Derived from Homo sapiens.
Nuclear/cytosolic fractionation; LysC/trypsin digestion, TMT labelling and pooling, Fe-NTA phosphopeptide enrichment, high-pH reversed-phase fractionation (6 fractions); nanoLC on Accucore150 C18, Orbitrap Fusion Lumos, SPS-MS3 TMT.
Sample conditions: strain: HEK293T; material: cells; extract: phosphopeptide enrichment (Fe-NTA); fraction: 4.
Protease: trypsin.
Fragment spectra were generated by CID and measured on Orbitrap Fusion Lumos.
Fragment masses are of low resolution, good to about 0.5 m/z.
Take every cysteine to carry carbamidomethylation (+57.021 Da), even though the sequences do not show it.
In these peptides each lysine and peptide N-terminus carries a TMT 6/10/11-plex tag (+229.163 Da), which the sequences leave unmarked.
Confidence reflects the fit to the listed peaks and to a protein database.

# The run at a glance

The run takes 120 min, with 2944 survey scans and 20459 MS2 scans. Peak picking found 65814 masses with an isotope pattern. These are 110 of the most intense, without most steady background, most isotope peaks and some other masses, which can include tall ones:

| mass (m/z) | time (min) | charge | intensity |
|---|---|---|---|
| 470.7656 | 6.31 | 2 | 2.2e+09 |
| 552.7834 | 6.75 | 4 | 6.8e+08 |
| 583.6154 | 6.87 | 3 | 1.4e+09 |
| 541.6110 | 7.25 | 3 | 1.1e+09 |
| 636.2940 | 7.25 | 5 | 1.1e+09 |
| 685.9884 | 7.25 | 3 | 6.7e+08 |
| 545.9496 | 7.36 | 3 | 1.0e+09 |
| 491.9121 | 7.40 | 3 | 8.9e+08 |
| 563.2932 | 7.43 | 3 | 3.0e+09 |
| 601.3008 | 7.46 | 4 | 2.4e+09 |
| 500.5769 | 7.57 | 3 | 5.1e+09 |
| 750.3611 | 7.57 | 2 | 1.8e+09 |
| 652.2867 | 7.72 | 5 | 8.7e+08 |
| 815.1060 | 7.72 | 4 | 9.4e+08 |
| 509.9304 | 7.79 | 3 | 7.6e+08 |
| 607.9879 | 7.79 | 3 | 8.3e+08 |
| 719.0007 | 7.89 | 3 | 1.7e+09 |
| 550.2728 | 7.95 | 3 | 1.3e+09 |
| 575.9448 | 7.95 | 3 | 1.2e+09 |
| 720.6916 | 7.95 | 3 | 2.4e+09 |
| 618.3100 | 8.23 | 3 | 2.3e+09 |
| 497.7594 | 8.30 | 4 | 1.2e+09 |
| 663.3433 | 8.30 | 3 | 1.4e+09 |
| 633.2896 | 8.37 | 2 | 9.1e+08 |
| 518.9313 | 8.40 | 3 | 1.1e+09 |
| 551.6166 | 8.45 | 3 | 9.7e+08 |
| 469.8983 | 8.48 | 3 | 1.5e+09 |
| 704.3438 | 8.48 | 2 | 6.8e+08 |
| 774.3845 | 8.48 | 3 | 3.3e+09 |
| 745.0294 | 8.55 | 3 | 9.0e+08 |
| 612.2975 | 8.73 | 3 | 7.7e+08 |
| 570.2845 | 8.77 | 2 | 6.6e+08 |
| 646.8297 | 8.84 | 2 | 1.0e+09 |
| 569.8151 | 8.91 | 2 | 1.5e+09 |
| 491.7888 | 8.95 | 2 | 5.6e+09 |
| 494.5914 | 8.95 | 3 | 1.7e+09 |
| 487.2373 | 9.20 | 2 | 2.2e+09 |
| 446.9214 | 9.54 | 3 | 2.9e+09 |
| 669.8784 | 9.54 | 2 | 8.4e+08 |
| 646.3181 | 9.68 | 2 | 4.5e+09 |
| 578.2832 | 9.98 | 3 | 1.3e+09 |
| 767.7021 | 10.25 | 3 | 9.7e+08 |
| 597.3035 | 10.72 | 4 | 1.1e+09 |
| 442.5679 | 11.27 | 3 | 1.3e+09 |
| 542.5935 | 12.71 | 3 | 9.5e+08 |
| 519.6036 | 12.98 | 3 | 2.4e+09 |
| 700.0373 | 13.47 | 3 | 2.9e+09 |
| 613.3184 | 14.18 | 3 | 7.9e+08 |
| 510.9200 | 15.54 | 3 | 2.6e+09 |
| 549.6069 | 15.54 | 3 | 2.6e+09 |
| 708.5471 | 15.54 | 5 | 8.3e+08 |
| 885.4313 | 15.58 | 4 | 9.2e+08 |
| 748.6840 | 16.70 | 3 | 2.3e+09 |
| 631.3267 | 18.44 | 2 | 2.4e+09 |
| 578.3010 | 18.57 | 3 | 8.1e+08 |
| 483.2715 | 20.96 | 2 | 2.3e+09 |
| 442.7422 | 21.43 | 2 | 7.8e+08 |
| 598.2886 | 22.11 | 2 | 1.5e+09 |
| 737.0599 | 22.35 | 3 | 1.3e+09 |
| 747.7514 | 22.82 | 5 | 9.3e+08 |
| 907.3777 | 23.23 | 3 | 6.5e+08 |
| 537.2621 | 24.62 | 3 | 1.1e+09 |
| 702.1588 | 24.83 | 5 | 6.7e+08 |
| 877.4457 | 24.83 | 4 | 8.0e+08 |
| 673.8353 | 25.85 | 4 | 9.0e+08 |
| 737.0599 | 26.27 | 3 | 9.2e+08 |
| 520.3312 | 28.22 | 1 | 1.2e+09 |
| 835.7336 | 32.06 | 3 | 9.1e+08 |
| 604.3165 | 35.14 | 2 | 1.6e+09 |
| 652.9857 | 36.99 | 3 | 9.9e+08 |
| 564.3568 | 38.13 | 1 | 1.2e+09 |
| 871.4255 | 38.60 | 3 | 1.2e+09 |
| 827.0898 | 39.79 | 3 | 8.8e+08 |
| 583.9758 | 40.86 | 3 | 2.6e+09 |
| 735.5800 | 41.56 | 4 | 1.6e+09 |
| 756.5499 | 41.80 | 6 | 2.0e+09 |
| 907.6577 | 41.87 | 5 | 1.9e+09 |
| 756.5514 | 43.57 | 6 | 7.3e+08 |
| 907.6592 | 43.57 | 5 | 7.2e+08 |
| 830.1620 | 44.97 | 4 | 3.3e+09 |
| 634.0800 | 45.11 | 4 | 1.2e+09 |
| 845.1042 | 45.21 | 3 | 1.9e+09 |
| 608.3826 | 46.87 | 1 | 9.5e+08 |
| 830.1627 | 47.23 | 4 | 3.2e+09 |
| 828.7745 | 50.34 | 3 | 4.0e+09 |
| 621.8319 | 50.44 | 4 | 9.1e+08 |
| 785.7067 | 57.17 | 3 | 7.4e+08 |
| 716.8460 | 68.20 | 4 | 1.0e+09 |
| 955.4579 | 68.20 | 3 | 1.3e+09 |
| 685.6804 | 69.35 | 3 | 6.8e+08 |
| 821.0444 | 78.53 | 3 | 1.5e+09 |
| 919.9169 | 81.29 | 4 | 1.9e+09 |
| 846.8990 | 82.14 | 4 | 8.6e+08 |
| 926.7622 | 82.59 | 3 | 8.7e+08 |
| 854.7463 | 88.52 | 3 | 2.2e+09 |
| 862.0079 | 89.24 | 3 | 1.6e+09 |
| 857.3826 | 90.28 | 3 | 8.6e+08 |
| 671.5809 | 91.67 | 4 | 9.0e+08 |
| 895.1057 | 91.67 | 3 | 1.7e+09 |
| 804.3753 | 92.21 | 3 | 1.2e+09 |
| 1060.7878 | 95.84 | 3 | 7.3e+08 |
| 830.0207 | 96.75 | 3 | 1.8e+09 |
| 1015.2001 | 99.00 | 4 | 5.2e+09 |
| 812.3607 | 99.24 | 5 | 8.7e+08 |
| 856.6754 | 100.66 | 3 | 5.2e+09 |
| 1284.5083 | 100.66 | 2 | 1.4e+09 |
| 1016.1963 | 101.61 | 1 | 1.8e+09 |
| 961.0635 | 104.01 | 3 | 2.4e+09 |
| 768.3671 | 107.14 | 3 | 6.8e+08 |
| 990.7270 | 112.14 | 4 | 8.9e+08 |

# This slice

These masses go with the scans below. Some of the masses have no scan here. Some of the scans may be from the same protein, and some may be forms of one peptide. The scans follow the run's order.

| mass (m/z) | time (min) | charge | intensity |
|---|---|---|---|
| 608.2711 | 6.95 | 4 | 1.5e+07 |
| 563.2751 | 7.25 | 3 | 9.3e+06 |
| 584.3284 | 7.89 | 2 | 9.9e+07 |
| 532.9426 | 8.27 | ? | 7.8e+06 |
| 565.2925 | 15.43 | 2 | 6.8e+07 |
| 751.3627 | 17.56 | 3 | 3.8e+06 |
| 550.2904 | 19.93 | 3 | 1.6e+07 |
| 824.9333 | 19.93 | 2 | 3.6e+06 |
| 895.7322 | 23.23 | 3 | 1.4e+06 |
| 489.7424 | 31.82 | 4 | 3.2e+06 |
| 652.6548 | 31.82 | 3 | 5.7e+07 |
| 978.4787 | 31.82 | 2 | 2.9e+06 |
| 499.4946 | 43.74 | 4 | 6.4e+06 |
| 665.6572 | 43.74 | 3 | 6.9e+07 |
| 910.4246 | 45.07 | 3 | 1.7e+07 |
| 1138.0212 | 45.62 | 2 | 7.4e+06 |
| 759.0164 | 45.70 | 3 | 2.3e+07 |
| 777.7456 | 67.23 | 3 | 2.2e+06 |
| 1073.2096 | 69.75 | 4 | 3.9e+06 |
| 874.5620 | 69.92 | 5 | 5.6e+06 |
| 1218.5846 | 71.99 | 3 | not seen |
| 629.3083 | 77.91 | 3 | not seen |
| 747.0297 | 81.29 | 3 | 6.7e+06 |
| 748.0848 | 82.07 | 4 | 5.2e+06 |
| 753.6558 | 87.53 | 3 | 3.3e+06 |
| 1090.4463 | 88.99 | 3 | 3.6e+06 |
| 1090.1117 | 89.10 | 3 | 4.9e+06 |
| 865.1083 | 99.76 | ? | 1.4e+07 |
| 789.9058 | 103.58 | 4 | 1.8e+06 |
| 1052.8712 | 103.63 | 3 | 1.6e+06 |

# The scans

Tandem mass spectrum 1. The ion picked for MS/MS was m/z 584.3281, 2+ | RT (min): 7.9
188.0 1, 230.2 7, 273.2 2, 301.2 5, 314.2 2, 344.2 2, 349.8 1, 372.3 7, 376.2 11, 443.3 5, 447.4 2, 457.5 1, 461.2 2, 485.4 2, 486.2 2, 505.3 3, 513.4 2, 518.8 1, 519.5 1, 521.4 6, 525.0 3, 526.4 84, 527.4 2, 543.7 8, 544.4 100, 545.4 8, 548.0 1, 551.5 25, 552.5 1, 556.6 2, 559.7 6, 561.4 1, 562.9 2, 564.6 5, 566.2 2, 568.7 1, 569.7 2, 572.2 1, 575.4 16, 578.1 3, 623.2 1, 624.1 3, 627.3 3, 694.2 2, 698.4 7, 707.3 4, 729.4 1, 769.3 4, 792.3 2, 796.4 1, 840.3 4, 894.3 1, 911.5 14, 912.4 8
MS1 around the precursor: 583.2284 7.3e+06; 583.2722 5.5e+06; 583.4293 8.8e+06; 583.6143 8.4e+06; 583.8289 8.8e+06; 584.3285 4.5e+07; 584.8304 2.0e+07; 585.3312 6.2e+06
Labelled peaks:
m/z 273.2: a1
m/z 301.2: b1
m/z 314.2: y4-H3PO4 2+
m/z 372.3: b2
m/z 376.2: y1
m/z 443.3: b3
m/z 447.4: y2
m/z 526.4: b4-H3PO4 or y3-H2O
m/z 544.4: y3
m/z 545.4: y3 isotope
m/z 575.4: precursor-H2O 2+
m/z 627.3: y4-H3PO4
m/z 698.4: y5-H3PO4
m/z 707.3: y4-H2O
m/z 769.3: y6-H3PO4
Possible sequences:
- AAAT(ph)PAK, probability 99%

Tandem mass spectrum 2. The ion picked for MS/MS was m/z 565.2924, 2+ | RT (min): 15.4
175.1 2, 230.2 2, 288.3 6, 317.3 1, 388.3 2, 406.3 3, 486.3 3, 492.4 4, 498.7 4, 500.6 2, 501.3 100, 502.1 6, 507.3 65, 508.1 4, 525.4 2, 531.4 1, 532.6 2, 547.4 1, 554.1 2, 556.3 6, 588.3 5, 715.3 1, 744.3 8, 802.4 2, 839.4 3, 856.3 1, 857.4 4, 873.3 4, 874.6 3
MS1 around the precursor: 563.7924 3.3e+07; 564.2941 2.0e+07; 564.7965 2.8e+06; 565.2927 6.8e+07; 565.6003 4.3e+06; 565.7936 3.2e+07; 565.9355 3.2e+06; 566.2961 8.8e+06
Labelled peaks:
m/z 175.1: y1
m/z 288.3: y2
m/z 388.3: b2
m/z 501.3: b3
m/z 531.4: y5-H3PO4
m/z 556.3: precursor-H2O 2+
m/z 588.3: b4
m/z 744.3: b6-H3PO4
m/z 857.4: b7-H3PO4
Possible sequences:
- SALSSS(ph)LR, probability 60%
- SALSS(ph)SLR, probability 30%
The peaks do not settle the modification site.

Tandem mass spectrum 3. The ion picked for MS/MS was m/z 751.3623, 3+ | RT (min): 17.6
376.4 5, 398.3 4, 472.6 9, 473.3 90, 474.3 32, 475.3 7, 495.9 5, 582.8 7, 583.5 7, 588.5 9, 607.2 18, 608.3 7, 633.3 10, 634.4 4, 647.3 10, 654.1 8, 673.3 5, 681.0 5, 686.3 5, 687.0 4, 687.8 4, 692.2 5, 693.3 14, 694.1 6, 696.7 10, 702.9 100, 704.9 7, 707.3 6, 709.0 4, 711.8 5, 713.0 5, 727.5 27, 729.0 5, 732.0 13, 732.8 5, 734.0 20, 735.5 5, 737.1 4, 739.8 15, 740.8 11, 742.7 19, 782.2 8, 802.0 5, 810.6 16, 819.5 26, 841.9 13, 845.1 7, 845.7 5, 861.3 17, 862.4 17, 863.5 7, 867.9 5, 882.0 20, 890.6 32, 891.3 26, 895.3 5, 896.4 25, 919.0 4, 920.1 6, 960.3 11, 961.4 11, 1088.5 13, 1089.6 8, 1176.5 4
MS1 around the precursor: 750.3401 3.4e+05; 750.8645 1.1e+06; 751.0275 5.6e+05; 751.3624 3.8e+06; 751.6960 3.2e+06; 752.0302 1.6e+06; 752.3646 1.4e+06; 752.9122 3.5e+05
Labelled peaks:
m/z 376.4: y1
m/z 398.3: b2
m/z 473.3: y2
m/z 474.3: y2 isotope
m/z 588.5: b9 2+
m/z 633.3: y3
m/z 634.4: y3 isotope
m/z 647.3: y10 2+ or b11-H3PO4 2+
m/z 673.3: y4-NH3
m/z 696.7: y11 2+
m/z 810.6: b14 2+
m/z 841.9: b15-H3PO4 2+
m/z 861.3: b6
m/z 862.4: y6
m/z 863.5: y6 isotope
m/z 890.6: b15 2+
m/z 960.3: b7
m/z 1088.5: b8
m/z 1089.6: b8 isotope
Possible sequences:
- PAS(ph)PAQVQSSQDGGCPK, probability 98%

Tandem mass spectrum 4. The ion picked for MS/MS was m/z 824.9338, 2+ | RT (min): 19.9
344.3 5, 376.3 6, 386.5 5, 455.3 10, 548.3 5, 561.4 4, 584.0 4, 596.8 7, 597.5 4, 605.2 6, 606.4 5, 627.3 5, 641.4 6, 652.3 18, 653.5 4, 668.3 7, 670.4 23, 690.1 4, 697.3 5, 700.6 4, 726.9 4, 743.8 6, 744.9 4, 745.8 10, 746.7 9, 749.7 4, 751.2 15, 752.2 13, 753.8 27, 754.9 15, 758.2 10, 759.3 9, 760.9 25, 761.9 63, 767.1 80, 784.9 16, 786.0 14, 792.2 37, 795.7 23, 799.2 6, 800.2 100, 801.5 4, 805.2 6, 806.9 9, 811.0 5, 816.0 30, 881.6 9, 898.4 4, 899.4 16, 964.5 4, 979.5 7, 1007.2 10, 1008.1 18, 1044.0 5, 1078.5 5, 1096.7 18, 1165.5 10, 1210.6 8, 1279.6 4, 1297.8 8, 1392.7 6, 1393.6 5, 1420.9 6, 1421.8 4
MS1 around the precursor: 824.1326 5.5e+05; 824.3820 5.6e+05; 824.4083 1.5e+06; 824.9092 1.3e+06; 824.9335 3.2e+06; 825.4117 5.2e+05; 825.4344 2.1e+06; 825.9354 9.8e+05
Labelled peaks:
m/z 455.3: b2-H3PO4
m/z 652.3: y6-H2O
m/z 670.4: y6
m/z 751.2: b4
m/z 816.0: precursor-H2O 2+
m/z 881.6: b6-H3PO4 or y8-NH3
m/z 898.4: y8
m/z 979.5: b6
m/z 1078.5: y10-H2O
m/z 1096.7: y10
m/z 1165.5: y11-H3PO4
m/z 1279.6: b10-H3PO4
Possible sequences:
- RS(ph)PTVEPSTLPR, probability 98%

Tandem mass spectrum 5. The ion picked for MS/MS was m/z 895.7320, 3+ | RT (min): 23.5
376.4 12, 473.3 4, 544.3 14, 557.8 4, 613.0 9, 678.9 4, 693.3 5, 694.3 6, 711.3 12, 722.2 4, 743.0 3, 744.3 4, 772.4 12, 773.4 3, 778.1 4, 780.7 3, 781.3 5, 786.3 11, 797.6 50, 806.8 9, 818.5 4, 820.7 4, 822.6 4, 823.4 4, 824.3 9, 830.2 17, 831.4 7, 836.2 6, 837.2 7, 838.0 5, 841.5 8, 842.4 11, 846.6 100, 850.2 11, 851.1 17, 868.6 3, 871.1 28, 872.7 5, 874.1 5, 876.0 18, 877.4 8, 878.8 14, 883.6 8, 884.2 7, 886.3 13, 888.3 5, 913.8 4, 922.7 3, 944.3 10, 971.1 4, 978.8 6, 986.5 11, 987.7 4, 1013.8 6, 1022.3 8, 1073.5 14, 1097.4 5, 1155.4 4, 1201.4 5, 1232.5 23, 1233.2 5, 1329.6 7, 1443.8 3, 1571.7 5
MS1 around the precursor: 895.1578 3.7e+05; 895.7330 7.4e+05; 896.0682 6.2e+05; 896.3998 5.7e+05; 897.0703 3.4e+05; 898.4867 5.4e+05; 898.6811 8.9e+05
Labelled peaks:
m/z 376.4: y1
m/z 544.3: y3
m/z 557.8: y8 2+
m/z 678.9: y10 2+
m/z 711.3: y4
m/z 722.2: b10 2+
m/z 743.0: y11 2+
m/z 744.3: y5-H3PO4
m/z 781.3: b5
m/z 786.3: b11 2+
m/z 806.8: y12 2+
m/z 822.6: y13-H3PO4 2+
m/z 841.5: b12-H2O 2+
m/z 842.4: y5
m/z 850.2: b12 2+
m/z 878.8: b13 2+
m/z 888.3: y7-H3PO4
m/z 986.5: y7
m/z 1022.3: b16-H3PO4 2+
m/z 1073.5: b7
m/z 1097.4: y8-NH3
m/z 1155.4: b18 2+
m/z 1201.4: b8
m/z 1329.6: b9
m/z 1571.7: b11
Possible sequences:
- DADYSYEQQNQQGSMS(ph)PAK, probability 99%

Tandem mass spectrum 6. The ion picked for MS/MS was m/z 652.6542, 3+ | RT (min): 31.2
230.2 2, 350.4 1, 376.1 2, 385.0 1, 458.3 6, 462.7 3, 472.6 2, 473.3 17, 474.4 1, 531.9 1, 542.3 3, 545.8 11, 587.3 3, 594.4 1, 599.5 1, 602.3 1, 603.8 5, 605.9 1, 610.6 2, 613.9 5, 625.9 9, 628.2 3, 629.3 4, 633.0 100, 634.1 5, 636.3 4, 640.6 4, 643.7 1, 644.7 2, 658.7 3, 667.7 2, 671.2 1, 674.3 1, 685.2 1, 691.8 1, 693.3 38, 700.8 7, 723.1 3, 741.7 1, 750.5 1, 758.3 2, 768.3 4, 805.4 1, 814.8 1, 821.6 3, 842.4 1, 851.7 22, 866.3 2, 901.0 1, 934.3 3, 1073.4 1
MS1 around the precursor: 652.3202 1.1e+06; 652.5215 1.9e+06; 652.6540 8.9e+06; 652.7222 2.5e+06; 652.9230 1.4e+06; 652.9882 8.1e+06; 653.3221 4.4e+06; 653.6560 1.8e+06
Labelled peaks:
m/z 376.1: y1
m/z 458.3: b2
m/z 462.7: y6-H3PO4 2+
m/z 473.3: y2
m/z 474.4: y2 isotope
m/z 542.3: y3-H3PO4
m/z 545.8: b7 2+
m/z 587.3: b3
m/z 633.0: y8-H2O 2+
m/z 636.3: y9-H3PO4 2+
m/z 640.6: y3
m/z 658.7: b9 2+
m/z 693.3: b10-H3PO4 2+
m/z 700.8: y10-H3PO4 2+
m/z 768.3: y5-H3PO4
m/z 934.3: b6
Possible sequences:
- LDESMERPES(ph)PK, probability 99%

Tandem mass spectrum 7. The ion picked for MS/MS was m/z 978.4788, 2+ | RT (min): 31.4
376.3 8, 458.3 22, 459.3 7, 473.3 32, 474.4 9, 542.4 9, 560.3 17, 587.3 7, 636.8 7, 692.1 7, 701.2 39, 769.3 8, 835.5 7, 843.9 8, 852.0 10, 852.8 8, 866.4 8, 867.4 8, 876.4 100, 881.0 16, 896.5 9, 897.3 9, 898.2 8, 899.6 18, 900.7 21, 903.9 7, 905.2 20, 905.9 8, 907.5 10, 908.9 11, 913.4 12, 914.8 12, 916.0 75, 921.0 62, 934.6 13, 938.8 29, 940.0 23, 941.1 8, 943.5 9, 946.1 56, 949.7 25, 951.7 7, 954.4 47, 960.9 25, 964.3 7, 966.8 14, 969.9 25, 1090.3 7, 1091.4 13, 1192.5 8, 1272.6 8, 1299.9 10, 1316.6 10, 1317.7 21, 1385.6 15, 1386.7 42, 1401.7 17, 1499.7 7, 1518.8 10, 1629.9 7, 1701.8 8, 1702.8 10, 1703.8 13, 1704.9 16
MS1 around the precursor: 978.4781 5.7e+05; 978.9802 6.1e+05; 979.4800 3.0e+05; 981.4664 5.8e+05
Same neutral mass as scan 6, in a different charge state and at about the same time. Recurring here: that scan's b2, b3, b6, y1 and y2.
Labelled peaks:
m/z 376.3: y1
m/z 458.3: b2
m/z 459.3: b2 isotope
m/z 473.3: y2
m/z 474.4: y2 isotope
m/z 542.4: y3-H3PO4
m/z 587.3: b3
m/z 701.2: y10-H3PO4 2+
m/z 769.3: y4
m/z 866.4: y5
m/z 934.6: b6
m/z 1090.3: b7
m/z 1316.6: b9
m/z 1385.6: b10-H3PO4
Possible sequences:
- LDESMERPES(ph)PK, probability 99%

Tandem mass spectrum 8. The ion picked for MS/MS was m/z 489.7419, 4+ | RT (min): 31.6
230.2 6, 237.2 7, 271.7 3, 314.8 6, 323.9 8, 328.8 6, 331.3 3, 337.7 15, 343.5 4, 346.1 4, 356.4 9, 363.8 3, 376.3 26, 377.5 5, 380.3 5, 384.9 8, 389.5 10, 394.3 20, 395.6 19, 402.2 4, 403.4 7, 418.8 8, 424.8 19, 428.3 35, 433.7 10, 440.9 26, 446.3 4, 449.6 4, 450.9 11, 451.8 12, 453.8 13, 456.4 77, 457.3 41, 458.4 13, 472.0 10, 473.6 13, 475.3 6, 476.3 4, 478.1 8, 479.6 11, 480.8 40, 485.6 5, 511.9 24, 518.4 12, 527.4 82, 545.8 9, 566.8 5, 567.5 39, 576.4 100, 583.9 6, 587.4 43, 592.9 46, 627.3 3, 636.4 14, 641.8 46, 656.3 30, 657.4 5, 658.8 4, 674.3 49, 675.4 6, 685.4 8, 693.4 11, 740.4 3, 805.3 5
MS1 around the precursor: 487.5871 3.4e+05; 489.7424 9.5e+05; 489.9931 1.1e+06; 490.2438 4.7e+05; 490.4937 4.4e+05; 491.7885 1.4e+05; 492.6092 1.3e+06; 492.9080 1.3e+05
The same neutral mass as scan 6, at another charge and at about the same time. Recurring here: scan 6's b3, b7 2+, y1 and y2.
Labelled peaks:
m/z 271.7: y3-H3PO4 2+
m/z 343.5: b1
m/z 376.3: y1
m/z 377.5: y1 isotope
m/z 384.9: y5-H3PO4 2+ or y7 3+
m/z 428.3: y8 3+
m/z 473.6: y2
m/z 511.9: y6 2+
m/z 527.4: y7-H3PO4 2+
m/z 545.8: b7 2+
m/z 576.4: y7 2+
m/z 587.4: b3
m/z 592.9: y8-H3PO4 2+
m/z 636.4: y9-H3PO4 2+
m/z 641.8: y8 2+
m/z 674.3: b4
m/z 675.4: b4 isotope
m/z 685.4: y9 2+
m/z 693.4: b10-H3PO4 2+
m/z 805.3: b5
Possible sequences:
- LDESMERPES(ph)PK, probability 99%

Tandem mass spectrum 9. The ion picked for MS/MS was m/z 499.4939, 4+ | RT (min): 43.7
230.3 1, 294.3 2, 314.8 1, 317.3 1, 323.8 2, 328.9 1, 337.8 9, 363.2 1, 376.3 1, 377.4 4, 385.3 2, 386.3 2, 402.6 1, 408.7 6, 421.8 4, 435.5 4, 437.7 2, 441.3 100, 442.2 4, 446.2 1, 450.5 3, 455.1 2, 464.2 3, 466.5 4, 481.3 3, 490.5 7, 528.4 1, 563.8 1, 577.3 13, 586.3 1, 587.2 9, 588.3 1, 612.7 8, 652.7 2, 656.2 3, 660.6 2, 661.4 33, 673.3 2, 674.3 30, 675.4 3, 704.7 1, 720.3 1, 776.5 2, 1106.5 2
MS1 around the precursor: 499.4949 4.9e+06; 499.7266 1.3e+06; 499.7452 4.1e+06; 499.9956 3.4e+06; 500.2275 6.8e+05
Labelled peaks:
m/z 337.8: b4 2+
m/z 421.8: b6 2+
m/z 441.3: y9 3+
m/z 490.5: y2
m/z 577.3: y7 2+
m/z 587.2: y3 or b3
m/z 661.4: y9 2+
m/z 674.3: b4
m/z 675.4: b4 isotope
Possible sequences:
- EDLSPAFDHS(ph)PNK, probability 99%

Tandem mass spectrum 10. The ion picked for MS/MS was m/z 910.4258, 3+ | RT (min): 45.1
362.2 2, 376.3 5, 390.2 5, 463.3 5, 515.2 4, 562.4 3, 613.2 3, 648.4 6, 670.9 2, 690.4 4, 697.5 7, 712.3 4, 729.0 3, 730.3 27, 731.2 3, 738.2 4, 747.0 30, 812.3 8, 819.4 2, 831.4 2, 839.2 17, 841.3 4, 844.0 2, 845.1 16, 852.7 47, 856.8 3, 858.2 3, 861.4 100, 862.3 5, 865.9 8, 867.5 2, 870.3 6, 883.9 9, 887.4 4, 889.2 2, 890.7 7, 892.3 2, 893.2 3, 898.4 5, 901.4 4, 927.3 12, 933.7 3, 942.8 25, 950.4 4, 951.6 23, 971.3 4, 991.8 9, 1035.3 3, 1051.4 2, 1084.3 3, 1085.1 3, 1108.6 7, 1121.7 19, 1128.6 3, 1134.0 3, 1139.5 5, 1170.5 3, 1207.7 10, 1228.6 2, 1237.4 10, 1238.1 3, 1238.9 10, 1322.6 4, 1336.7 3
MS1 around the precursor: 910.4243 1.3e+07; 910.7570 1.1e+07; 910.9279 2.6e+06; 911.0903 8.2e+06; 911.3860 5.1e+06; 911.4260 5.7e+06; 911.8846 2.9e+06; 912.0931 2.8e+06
Labelled peaks:
m/z 362.2: a1
m/z 376.3: y1
m/z 390.2: b1
m/z 463.3: y2
m/z 562.4: y3
m/z 648.4: b9-H3PO4 2+
m/z 690.4: y4
m/z 712.3: b4-H2O
m/z 730.3: b4
m/z 731.2: b4 isotope
m/z 747.0: b10 2+ or y11 2+
m/z 819.4: y5
m/z 852.7: y13 2+
m/z 887.4: y14-H3PO4 2+
m/z 927.3: b6-H3PO4 or y14-H2O 2+
m/z 950.4: y6
m/z 951.6: y15-H3PO4 2+
m/z 971.3: b15-H3PO4 2+
m/z 991.8: y15-H2O 2+ or y15-NH3 2+
m/z 1035.3: b16-H3PO4 2+
m/z 1121.7: y18-H3PO4 2+ or y17 2+
m/z 1128.6: b18-H3PO4 2+
m/z 1134.0: b17 2+
m/z 1139.5: b8-H3PO4
m/z 1170.5: y18 2+
m/z 1237.4: b8
m/z 1336.7: y10
Possible sequences:
- CPQDQS(ph)PDRVGTEMEQVSK, probability 99%

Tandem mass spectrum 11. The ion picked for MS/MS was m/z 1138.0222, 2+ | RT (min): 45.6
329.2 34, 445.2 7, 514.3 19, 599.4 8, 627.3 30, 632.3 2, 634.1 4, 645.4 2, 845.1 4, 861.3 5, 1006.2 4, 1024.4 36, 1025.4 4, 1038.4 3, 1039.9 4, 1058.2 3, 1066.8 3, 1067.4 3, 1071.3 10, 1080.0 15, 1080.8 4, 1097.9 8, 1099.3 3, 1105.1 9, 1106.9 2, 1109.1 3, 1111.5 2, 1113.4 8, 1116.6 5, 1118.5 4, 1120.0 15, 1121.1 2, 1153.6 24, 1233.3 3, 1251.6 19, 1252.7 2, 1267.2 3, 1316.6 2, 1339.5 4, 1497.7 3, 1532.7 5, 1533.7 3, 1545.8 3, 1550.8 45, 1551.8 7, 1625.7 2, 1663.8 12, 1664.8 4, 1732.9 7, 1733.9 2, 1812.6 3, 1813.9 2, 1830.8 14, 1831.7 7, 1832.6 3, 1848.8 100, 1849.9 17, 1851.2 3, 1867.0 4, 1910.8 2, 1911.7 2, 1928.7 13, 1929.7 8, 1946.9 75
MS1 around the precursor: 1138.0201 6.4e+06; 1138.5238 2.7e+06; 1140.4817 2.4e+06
Labelled peaks:
m/z 329.2: y3
m/z 445.2: b2
m/z 514.3: b3-H3PO4 or y5-NH3
m/z 627.3: b4-H3PO4 or y11 2+
m/z 632.3: y6
m/z 861.3: y8
m/z 1024.4: y9
m/z 1025.4: y9 isotope
m/z 1118.5: b8-H2O
m/z 1153.6: b9-H3PO4
m/z 1251.6: b9
m/z 1316.6: b10-H3PO4
m/z 1497.7: b11-H2O
m/z 1532.7: y14-H2O
m/z 1545.8: b12-H3PO4
m/z 1550.8: y14
m/z 1551.8: y14 isotope
m/z 1625.7: b12-H2O
m/z 1663.8: y15
m/z 1664.8: y15 isotope
m/z 1732.9: y16-H3PO4
m/z 1733.9: b14-H3PO4
m/z 1830.8: y16
m/z 1848.8: b15-H3PO4
m/z 1849.9: b15-H3PO4 isotope
m/z 1946.9: b15
Possible sequences:
- SQS(ph)LPNSLDYTQTSDPGR, probability 90%
- S(ph)QSLPNSLDYTQTSDPGR, probability 5%
The peaks do not settle the modification site.

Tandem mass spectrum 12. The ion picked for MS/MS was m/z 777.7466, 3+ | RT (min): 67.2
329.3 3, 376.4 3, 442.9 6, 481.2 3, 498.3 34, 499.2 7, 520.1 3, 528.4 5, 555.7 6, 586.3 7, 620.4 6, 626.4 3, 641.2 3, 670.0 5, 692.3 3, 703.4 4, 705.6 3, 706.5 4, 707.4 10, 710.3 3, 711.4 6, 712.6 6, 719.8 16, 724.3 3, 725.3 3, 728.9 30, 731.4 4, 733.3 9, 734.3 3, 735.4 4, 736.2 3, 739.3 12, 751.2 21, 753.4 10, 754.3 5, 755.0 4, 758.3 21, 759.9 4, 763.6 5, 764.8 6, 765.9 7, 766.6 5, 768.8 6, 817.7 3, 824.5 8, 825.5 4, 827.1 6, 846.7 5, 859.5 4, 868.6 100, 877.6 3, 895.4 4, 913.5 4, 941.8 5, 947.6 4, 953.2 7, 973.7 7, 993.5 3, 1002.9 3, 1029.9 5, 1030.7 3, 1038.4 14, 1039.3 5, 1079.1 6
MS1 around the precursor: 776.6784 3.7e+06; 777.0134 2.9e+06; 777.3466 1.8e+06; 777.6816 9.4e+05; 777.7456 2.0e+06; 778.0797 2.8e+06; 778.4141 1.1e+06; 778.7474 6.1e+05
Labelled peaks:
m/z 329.3: b1
m/z 498.3: y4
m/z 499.2: y4 isotope
m/z 586.3: b3
m/z 719.8: b11 2+
m/z 753.4: y13-H3PO4 2+
m/z 824.5: y15-H3PO4 2+
m/z 868.6: b14-H3PO4 2+
m/z 973.7: b16-H3PO4 2+
m/z 993.5: y8
Possible sequences:
- VQEAARPEEVVSQT(ph)PLLR, probability 90%
- VQEAARPEEVVS(ph)QTPLLR, probability 10%
The peaks do not settle the modification site.

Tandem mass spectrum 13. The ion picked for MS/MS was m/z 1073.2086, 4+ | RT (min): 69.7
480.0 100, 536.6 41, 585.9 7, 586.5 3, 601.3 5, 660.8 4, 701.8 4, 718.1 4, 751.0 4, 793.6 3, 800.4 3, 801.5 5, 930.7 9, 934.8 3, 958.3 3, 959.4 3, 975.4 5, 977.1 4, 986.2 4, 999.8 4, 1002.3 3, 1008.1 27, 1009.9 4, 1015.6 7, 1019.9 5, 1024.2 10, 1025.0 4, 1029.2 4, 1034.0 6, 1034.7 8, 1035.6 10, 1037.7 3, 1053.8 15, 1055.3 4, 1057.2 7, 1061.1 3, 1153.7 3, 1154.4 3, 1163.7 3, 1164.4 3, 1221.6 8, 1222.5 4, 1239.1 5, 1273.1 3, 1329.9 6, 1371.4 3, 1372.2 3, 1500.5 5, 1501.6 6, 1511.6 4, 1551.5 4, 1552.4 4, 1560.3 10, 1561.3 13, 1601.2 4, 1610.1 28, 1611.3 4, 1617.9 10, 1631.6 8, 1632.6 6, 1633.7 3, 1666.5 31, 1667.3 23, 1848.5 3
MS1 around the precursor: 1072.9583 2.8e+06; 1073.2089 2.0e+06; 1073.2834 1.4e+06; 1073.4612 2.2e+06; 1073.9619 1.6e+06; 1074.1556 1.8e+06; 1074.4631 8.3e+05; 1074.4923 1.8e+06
Labelled peaks:
m/z 480.0: y4 2+
m/z 536.6: y5 2+
m/z 930.7: y20 3+
m/z 986.2: y14-H3PO4 2+
m/z 1053.8: y5-H2O
m/z 1164.4: y16 2+
m/z 1221.6: y17 2+
m/z 1329.9: y19 2+
m/z 1371.4: b9
m/z 1372.2: b9 isotope
m/z 1500.5: b10
m/z 1501.6: b23-H2O 2+
m/z 1560.3: b24 2+
m/z 1631.6: b11
m/z 1632.6: b11 isotope
m/z 1666.5: b26 2+
Possible sequences:
- EVEEDS(ph)EDEEMSEDEEDDSS(ph)GEEVVIPQKK picked at isotope +1, probability 45%
- EVEEDS(ph)EDEEMSEDEEDDS(ph)SGEEVVIPQKK picked at isotope +1, probability 40%
The peaks do not settle the modification site.

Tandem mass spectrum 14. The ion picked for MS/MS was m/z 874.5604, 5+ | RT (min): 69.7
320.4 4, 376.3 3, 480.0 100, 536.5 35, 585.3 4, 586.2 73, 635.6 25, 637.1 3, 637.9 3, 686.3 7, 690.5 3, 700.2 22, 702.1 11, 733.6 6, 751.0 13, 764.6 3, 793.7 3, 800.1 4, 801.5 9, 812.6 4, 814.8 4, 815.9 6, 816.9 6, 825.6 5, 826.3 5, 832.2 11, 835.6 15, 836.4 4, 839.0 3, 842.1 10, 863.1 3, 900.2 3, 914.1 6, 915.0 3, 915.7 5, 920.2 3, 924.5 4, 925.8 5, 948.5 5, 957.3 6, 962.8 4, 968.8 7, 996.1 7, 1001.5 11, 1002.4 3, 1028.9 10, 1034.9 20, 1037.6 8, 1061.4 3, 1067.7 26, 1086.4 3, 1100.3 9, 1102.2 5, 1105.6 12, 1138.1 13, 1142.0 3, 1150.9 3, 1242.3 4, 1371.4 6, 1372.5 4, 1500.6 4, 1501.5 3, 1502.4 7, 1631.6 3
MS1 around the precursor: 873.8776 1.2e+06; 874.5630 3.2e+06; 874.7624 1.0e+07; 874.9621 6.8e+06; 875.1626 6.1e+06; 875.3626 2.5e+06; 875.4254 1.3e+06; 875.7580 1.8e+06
Labelled peaks:
m/z 376.3: y1
m/z 480.0: y4 2+
m/z 536.5: y5 2+
m/z 586.2: y6 2+
m/z 635.6: y7 2+
m/z 700.2: y8 2+
m/z 702.1: b10-H3PO4 2+
m/z 733.6: y2
m/z 751.0: b10 2+
m/z 764.6: y9 2+
m/z 920.2: y12 2+
m/z 1034.9: y14 2+
m/z 1086.4: b15 2+
m/z 1102.2: b16-H3PO4 2+
m/z 1142.0: b16-H2O 2+
m/z 1150.9: b16 2+
m/z 1242.3: b8
m/z 1371.4: b9
m/z 1500.6: b10
m/z 1631.6: b11
Possible sequences:
- EVEEDS(ph)EDEEMS(ph)EDEEDDS(ph)SGEEVVIPQKK, probability 70%
- EVEEDS(ph)EDEEMS(ph)EDEEDDSS(ph)GEEVVIPQKK, probability 15%
The peaks do not settle the modification site.

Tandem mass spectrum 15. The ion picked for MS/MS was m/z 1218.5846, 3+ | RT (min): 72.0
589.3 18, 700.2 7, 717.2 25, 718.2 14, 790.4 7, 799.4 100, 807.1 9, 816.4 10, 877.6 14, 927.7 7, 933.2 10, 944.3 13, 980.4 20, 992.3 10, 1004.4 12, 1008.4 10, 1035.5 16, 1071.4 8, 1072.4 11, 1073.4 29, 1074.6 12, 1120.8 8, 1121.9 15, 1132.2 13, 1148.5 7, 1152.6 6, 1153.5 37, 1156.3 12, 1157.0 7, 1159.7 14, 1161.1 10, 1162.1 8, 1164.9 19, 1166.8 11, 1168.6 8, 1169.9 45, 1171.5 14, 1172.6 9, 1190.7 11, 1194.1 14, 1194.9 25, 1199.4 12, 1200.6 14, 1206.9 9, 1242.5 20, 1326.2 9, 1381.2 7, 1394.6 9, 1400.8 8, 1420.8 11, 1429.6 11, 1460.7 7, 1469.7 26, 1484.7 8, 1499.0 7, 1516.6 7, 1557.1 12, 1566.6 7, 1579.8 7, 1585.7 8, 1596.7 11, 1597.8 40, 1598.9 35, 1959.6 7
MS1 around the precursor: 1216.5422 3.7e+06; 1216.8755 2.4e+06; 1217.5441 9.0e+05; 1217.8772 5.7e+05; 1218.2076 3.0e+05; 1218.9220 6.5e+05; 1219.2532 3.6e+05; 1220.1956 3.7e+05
Labelled peaks:
m/z 589.3: y5
m/z 717.2: y6 or b5
m/z 799.4: y14 2+
m/z 816.4: y7
m/z 877.6: y16 2+
m/z 927.7: y17 2+
m/z 933.2: b7
m/z 944.3: y8
m/z 992.3: y18 2+
m/z 1004.4: b8
m/z 1035.5: y19 2+
m/z 1071.4: y20 2+
m/z 1073.4: y9
m/z 1121.9: y21 2+
m/z 1153.5: b9-H2O
m/z 1164.9: y22 2+
m/z 1171.5: b9
m/z 1242.5: y24 2+ or b24-H3PO4 2+
m/z 1566.6: b14-H2O
m/z 1579.8: y14-H2O
m/z 1597.8: y14
m/z 1598.9: y14 isotope
Possible sequences:
- ASETVSEAS(ph)PGSTASQTGVPTQVVQ(deam)QVQGTQQR, probability 45%
- ASETVSEAS(ph)PGSTASQTGVPTQ(deam)VVQQVQGTQQR, probability 25%
- ASETVSEAS(ph)PGSTASQTGVPTQVVQQ(deam)VQGTQQR, probability 10%
- ASETVSEAS(ph)PGSTASQTGVPTQVVQQVQ(deam)GTQQR, probability 5%

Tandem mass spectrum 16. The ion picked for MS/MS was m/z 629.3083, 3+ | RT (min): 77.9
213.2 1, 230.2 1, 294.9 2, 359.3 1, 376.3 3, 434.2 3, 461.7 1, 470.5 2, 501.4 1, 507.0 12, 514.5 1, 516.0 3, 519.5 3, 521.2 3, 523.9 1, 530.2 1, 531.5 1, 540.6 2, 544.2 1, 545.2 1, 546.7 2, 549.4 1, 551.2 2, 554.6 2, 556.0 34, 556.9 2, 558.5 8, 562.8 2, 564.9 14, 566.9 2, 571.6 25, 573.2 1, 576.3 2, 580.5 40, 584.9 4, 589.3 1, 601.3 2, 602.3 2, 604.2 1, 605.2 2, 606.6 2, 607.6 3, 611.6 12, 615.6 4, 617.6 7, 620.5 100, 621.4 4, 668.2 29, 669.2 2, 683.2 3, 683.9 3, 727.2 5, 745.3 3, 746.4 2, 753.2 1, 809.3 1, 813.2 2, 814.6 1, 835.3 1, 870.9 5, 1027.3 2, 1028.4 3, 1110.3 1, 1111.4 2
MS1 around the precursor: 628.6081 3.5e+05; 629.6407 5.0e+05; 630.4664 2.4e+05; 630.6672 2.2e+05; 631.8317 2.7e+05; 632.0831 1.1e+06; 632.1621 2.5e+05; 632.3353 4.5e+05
Labelled peaks:
m/z 434.2: y4
m/z 521.2: y5
m/z 584.9: b10-H3PO4 2+
m/z 620.5: y6
m/z 621.4: y6 isotope
m/z 668.2: a4
m/z 745.3: y15 2+
m/z 813.2: b14 2+
Possible sequences:
- S(ph)PSDLLDASAVSATSR, probability 65%
- SPSDLLDAS(ph)AVSATSR, probability 10%
- SPS(ph)DLLDASAVSATSR, probability 10%
The peaks do not settle the modification site.

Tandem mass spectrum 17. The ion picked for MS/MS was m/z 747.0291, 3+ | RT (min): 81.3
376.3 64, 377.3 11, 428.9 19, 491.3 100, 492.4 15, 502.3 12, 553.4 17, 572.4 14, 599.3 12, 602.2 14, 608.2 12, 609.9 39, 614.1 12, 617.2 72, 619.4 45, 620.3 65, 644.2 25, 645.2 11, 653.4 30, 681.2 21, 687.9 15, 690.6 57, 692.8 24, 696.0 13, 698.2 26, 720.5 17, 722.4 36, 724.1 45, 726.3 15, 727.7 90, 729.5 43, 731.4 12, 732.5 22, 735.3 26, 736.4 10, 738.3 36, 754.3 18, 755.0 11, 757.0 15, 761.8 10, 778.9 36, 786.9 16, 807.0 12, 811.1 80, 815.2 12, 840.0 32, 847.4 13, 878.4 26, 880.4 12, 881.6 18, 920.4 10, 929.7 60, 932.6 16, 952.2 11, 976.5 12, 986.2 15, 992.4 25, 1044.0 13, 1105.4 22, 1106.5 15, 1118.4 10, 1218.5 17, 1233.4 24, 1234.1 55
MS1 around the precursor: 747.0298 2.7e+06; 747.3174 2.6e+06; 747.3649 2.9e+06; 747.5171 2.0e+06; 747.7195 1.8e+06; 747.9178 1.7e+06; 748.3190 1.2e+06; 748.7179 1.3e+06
Labelled peaks:
m/z 376.3: y1
m/z 377.3: y1 isotope
m/z 491.3: y2
m/z 492.4: y2 isotope
m/z 553.4: b7 2+
m/z 609.9: b8 2+
m/z 619.4: y3
m/z 653.4: b9 2+
m/z 687.9: b10-H2O 2+
m/z 726.3: b4
m/z 732.5: y4
m/z 754.3: b11 2+
m/z 761.8: b12-H3PO4 2+
m/z 811.1: b12 2+
m/z 847.4: y5
m/z 878.4: b6-H3PO4
m/z 932.6: b14 2+
m/z 976.5: b6
m/z 1105.4: b7
m/z 1106.5: b7 isotope
m/z 1218.5: b8
Possible sequences:
- SLS(ph)ESYELSSDLQDK, probability 50%
- S(ph)LSESYELSSDLQDK, probability 30%
- SLSES(ph)YELSSDLQDK, probability 15%
The peaks do not settle the modification site.

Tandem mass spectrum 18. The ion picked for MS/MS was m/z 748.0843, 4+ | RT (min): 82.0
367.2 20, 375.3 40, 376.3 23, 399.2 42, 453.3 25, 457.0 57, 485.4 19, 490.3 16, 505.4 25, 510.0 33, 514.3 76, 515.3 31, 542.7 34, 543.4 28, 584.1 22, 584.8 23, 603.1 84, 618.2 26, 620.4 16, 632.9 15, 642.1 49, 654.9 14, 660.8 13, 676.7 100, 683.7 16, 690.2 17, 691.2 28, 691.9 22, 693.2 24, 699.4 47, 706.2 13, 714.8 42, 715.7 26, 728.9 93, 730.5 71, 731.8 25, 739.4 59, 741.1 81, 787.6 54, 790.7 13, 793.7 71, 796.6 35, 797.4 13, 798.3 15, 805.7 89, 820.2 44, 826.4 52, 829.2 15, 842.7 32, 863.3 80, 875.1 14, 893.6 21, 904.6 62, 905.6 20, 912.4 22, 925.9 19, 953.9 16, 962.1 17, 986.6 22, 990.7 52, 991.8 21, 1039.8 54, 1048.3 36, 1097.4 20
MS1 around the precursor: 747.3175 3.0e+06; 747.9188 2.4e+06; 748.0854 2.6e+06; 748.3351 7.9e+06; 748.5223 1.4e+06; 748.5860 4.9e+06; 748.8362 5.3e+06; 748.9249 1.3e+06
Labelled peaks:
m/z 367.2: b1
m/z 399.2: b5 2+
m/z 453.3: y5 2+
m/z 457.0: b6 2+
m/z 485.4: b7 2+
m/z 505.4: y2
m/z 510.0: y6 2+
m/z 514.3: b2
m/z 515.3: b2 isotope
m/z 542.7: b8 2+
m/z 620.4: y3
m/z 642.1: b10-H3PO4 2+
m/z 691.2: b10 2+
m/z 741.1: y9 2+
m/z 805.7: y10 2+
m/z 826.4: y18 3+
m/z 829.2: b18 3+
m/z 863.3: y11 2+
m/z 893.6: b13 2+
m/z 912.4: b6
m/z 953.9: y12 2+
m/z 962.1: y13-H3PO4 2+
m/z 986.6: b14 2+
m/z 1039.8: y14 2+
m/z 1097.4: y15 2+
Possible sequences:
- HFPGEDGDT(ph)DEEFWIREDEK, probability 99%

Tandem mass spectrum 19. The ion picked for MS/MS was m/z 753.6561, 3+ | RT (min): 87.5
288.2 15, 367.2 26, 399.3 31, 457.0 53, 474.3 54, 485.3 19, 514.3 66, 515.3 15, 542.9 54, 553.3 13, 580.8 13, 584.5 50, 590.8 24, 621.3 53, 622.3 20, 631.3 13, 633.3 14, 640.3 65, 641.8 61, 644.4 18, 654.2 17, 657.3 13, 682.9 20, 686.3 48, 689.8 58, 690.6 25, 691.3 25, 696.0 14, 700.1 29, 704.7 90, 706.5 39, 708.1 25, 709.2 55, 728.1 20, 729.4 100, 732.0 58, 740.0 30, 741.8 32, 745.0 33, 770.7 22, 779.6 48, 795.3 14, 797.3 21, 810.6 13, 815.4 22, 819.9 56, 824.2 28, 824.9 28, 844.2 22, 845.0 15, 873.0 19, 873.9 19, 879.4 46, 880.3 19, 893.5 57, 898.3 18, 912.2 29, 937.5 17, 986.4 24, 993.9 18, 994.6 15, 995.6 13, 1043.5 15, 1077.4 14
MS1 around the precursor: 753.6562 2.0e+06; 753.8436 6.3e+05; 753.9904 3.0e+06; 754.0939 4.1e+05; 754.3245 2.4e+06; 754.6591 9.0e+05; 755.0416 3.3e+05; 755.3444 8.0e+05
Against scan 18, the neutral mass is about 730.36 Da lighter. Recurring here: that scan's b2, b5 2+, b6, b6 2+, b7 2+, b8 2+, b13 2+ and b14 2+. Shifted by that mass, divided by the ion's charge: that scan's y15 2+ to 732.0 (y11 2+ here).
Labelled peaks:
m/z 288.2: y2
m/z 367.2: b1
m/z 399.3: b5 2+
m/z 457.0: b6 2+
m/z 474.3: y3
m/z 485.3: b7 2+
m/z 514.3: b2
m/z 515.3: b2 isotope
m/z 542.9: b8 2+
m/z 584.5: b9-H3PO4 2+
m/z 621.3: y4
m/z 622.3: y4 isotope
m/z 633.3: b9 2+
m/z 641.8: b10-H3PO4 2+
m/z 682.9: y11-H3PO4 2+
m/z 706.5: b11-H3PO4 2+
m/z 732.0: y11 2+
m/z 770.7: b12-H3PO4 2+
m/z 797.3: b5
m/z 819.9: b12 2+
m/z 824.9: y13 2+
m/z 879.4: y6
m/z 880.3: y6 isotope
m/z 893.5: b13 2+
m/z 912.2: b6
m/z 937.5: b14-H3PO4 2+
m/z 986.4: b14 2+
m/z 993.9: b15-H3PO4 2+
m/z 1077.4: y8-H3PO4
Possible sequences:
- HFPGEDGDT(ph)DEEFWIR, probability 99%

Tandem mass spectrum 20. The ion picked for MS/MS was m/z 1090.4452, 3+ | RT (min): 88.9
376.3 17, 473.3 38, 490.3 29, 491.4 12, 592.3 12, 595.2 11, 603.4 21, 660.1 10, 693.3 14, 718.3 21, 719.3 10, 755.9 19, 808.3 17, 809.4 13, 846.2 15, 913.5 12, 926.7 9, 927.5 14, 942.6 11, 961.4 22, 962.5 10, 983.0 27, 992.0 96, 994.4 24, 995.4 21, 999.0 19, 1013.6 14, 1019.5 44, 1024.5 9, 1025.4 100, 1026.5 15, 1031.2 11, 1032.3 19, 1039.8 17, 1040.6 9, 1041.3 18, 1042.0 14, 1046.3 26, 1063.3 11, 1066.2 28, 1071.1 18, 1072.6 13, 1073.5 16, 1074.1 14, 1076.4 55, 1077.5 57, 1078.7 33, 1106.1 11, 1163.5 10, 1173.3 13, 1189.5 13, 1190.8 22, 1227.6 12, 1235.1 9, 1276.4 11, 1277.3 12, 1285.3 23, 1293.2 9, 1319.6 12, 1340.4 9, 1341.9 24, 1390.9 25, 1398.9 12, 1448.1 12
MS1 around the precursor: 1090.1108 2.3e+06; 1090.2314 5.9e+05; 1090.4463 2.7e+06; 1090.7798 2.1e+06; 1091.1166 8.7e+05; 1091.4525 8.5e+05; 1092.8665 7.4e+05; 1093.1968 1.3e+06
Labelled peaks:
m/z 376.3: y1
m/z 490.3: y2
m/z 491.4: y2 isotope
m/z 592.3: b3
m/z 595.2: y8 2+
m/z 603.4: y3
m/z 693.3: b4
m/z 718.3: y4
m/z 719.3: y4 isotope
m/z 808.3: b5
m/z 961.4: y6
m/z 962.5: y6 isotope
m/z 994.4: b6
m/z 1063.3: b7-H3PO4
m/z 1076.4: y7
m/z 1189.5: y8
m/z 1276.4: b8
Possible sequences:
- NTFTDWS(ph)DNDS(ph)DYEIDDQDLNK picked at isotope +1, probability 40%
- NTFTDWS(ph)DN(deam)DS(ph)DYEIDDQDLNK, probability 30%
- NTFTDWS(ph)DNDSDY(ph)EIDDQDLNK picked at isotope +1, probability 10%
- NTFTDWSDNDS(ph)DY(ph)EIDDQDLNK picked at isotope +1, probability 5%

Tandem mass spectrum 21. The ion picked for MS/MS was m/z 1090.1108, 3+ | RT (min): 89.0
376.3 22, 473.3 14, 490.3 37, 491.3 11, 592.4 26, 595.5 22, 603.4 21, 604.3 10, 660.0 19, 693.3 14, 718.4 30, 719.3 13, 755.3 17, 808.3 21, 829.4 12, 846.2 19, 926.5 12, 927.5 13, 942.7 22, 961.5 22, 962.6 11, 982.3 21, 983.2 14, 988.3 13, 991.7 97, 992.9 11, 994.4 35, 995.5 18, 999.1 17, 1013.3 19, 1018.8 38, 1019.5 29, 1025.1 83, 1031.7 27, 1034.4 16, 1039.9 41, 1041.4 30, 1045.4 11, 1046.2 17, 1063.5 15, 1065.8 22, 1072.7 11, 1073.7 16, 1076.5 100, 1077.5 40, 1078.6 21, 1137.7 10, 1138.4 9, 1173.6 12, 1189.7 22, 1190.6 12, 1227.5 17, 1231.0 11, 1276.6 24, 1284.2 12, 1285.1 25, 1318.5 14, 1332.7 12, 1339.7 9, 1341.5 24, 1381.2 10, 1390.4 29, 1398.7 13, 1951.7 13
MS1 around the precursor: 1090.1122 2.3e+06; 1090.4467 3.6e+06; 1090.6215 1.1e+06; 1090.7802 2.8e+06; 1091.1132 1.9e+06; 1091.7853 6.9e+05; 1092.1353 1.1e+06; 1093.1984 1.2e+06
Labelled peaks:
m/z 376.3: y1
m/z 473.3: y2-NH3
m/z 490.3: y2
m/z 491.3: y2 isotope
m/z 592.4: b3
m/z 595.5: y8 2+
m/z 603.4: y3
m/z 604.3: y3 isotope
m/z 660.0: y9 2+
m/z 693.3: b4
m/z 718.4: y4
m/z 719.3: y4 isotope
m/z 808.3: b5
m/z 829.4: y5-NH3
m/z 961.5: y6
m/z 962.6: y6 isotope
m/z 991.7: b14-H3PO4 2+
m/z 994.4: b6
m/z 995.5: b6 isotope
m/z 1039.9: b14 2+
m/z 1063.5: b7-H3PO4
m/z 1076.5: y7
m/z 1077.5: y7 isotope
m/z 1189.7: y8
m/z 1190.6: y8 isotope
m/z 1231.0: y17 2+
m/z 1276.6: b8
m/z 1318.5: y9
m/z 1341.5: b20-H3PO4 2+
m/z 1381.2: b20-H2O 2+
m/z 1390.4: b9 or b20 2+
Possible sequences:
- NTFTDWS(ph)DNDS(ph)DYEIDDQDLNK, probability 60%
- NTFTDWSDNDS(ph)DY(ph)EIDDQDLNK, probability 25%
- NTFTDWS(ph)DNDSDY(ph)EIDDQDLNK, probability 10%
The peaks do not settle the modification site.

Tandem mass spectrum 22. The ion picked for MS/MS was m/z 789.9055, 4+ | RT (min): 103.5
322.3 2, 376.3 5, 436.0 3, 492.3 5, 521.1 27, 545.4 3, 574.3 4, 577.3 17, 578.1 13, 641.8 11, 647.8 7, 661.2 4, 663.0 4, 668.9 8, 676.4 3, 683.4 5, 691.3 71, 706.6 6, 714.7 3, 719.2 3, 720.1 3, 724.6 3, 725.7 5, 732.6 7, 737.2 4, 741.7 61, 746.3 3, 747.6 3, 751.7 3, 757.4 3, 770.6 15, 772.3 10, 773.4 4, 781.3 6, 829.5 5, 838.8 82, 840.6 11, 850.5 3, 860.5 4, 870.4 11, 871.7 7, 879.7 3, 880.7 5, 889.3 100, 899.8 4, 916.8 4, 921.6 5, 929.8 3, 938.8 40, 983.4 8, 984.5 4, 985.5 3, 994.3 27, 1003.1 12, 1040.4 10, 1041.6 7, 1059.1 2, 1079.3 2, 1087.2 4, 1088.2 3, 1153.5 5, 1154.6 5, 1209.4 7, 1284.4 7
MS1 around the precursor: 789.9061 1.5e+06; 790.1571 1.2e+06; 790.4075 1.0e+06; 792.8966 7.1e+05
Labelled peaks:
m/z 376.3: y1
m/z 521.1: b8 2+
m/z 545.4: b3
m/z 574.3: y3
m/z 577.3: b9 2+
m/z 683.4: y10-H3PO4 2+
m/z 691.3: b11 2+
m/z 741.7: b12 2+
m/z 838.8: y12 2+ or b14-H2O 2+
m/z 870.4: b6
m/z 889.3: y13 2+
m/z 938.8: y14 2+
m/z 983.4: b7
m/z 984.5: b7 isotope
m/z 1040.4: b8
m/z 1041.6: b8 isotope
m/z 1059.1: y16 2+
m/z 1153.5: b9
Possible sequences:
- VSEPVEIGIQVTPDEDDHLLS(ph)PTK, probability 95%

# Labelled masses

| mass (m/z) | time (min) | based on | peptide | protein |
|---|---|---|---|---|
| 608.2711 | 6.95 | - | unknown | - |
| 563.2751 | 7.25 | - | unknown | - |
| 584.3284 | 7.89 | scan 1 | AAAT(ph)PAK | NCL |
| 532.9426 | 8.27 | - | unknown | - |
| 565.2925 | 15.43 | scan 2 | SALSSS(ph)LR (site uncertain) | IQSEC1 |
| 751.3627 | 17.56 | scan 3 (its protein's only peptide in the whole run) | PAS(ph)PAQVQSSQDGGCPK | REXO1 (rests on one peptide) |
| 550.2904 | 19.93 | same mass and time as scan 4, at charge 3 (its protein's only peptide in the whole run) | RS(ph)PTVEPSTLPR | KIAA1671 (rests on one peptide) |
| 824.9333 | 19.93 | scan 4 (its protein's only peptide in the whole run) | RS(ph)PTVEPSTLPR | KIAA1671 (rests on one peptide) |
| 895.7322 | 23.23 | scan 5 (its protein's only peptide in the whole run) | DADYSYEQQNQQGSMS(ph)PAK | NR3C2 (rests on one peptide) |
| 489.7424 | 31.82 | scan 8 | LDESMERPES(ph)PK | CECR2 |
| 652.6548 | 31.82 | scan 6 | LDESMERPES(ph)PK | CECR2 |
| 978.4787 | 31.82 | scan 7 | LDESMERPES(ph)PK | CECR2 |
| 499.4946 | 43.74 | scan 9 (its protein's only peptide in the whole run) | EDLSPAFDHS(ph)PNK | PTPN2 (rests on one peptide) |
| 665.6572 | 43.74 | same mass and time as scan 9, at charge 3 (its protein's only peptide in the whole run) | EDLSPAFDHS(ph)PNK | PTPN2 (rests on one peptide) |
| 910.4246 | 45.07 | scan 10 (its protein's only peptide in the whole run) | CPQDQS(ph)PDRVGTEMEQVSK | GZF1 (rests on one peptide) |
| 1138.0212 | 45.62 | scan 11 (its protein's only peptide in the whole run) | SQS(ph)LPNSLDYTQTSDPGR (site uncertain) | RMDN3 (rests on one peptide) |
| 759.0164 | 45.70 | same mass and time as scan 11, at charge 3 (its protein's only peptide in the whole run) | SQS(ph)LPNSLDYTQTSDPGR (site uncertain) | RMDN3 (rests on one peptide) |
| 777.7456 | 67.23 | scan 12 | VQEAARPEEVVSQT(ph)PLLR (site uncertain) | PHRF1 |
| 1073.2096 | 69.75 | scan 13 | EVEEDS(ph)EDEEMSEDEEDDSS(ph)GEEVVIPQKK picked at isotope +1 (site uncertain) | NCL |
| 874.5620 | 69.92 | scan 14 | EVEEDS(ph)EDEEMS(ph)EDEEDDS(ph)SGEEVVIPQKK (site uncertain) | NCL |
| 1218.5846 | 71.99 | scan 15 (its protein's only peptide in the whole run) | ASETVSEAS(ph)PGSTASQTGVPTQVVQ(deam)QVQGTQQR (uncertain) | RFX1 (rests on one peptide) |
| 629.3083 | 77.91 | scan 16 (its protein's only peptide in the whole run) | S(ph)PSDLLDASAVSATSR (site uncertain) | STX10 (rests on one peptide) |
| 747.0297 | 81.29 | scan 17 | SLS(ph)ESYELSSDLQDK (site uncertain) | IQSEC1 |
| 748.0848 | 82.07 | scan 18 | HFPGEDGDT(ph)DEEFWIREDEK | CECR2 |
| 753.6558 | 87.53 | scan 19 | HFPGEDGDT(ph)DEEFWIR | CECR2 |
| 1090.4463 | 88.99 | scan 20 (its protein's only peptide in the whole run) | NTFTDWS(ph)DNDS(ph)DYEIDDQDLNK picked at isotope +1 (modification uncertain) | LARP1B (rests on one peptide) |
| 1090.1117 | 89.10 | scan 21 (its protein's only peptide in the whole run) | NTFTDWS(ph)DNDS(ph)DYEIDDQDLNK (site uncertain) | LARP1B (rests on one peptide) |
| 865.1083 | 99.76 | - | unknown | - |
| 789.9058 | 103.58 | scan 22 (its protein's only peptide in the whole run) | VSEPVEIGIQVTPDEDDHLLS(ph)PTK | BCL11B (rests on one peptide) |
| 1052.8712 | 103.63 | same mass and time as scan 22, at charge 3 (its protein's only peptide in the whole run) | VSEPVEIGIQVTPDEDDHLLS(ph)PTK | BCL11B (rests on one peptide) |

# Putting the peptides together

- Scans 1, 13 and 14: 2 peptides of Nucleolin (NCL, P19338). These scans cover residues 23-52 and 89-95 of its 710 residues.
- Scans 2 and 17: 2 peptides of IQ motif and SEC7 domain-containing protein 1 (IQSEC1, Q6DN90). These scans cover residues 105-119 and 920-927 of its 963 residues.
- Scans 6, 7, 8, 18 and 19: 3 peptides of Chromatin remodeling regulator CECR2 (CECR2, Q9BXF3). These scans cover residues 538-557 and 1303-1314 of its 1484 residues.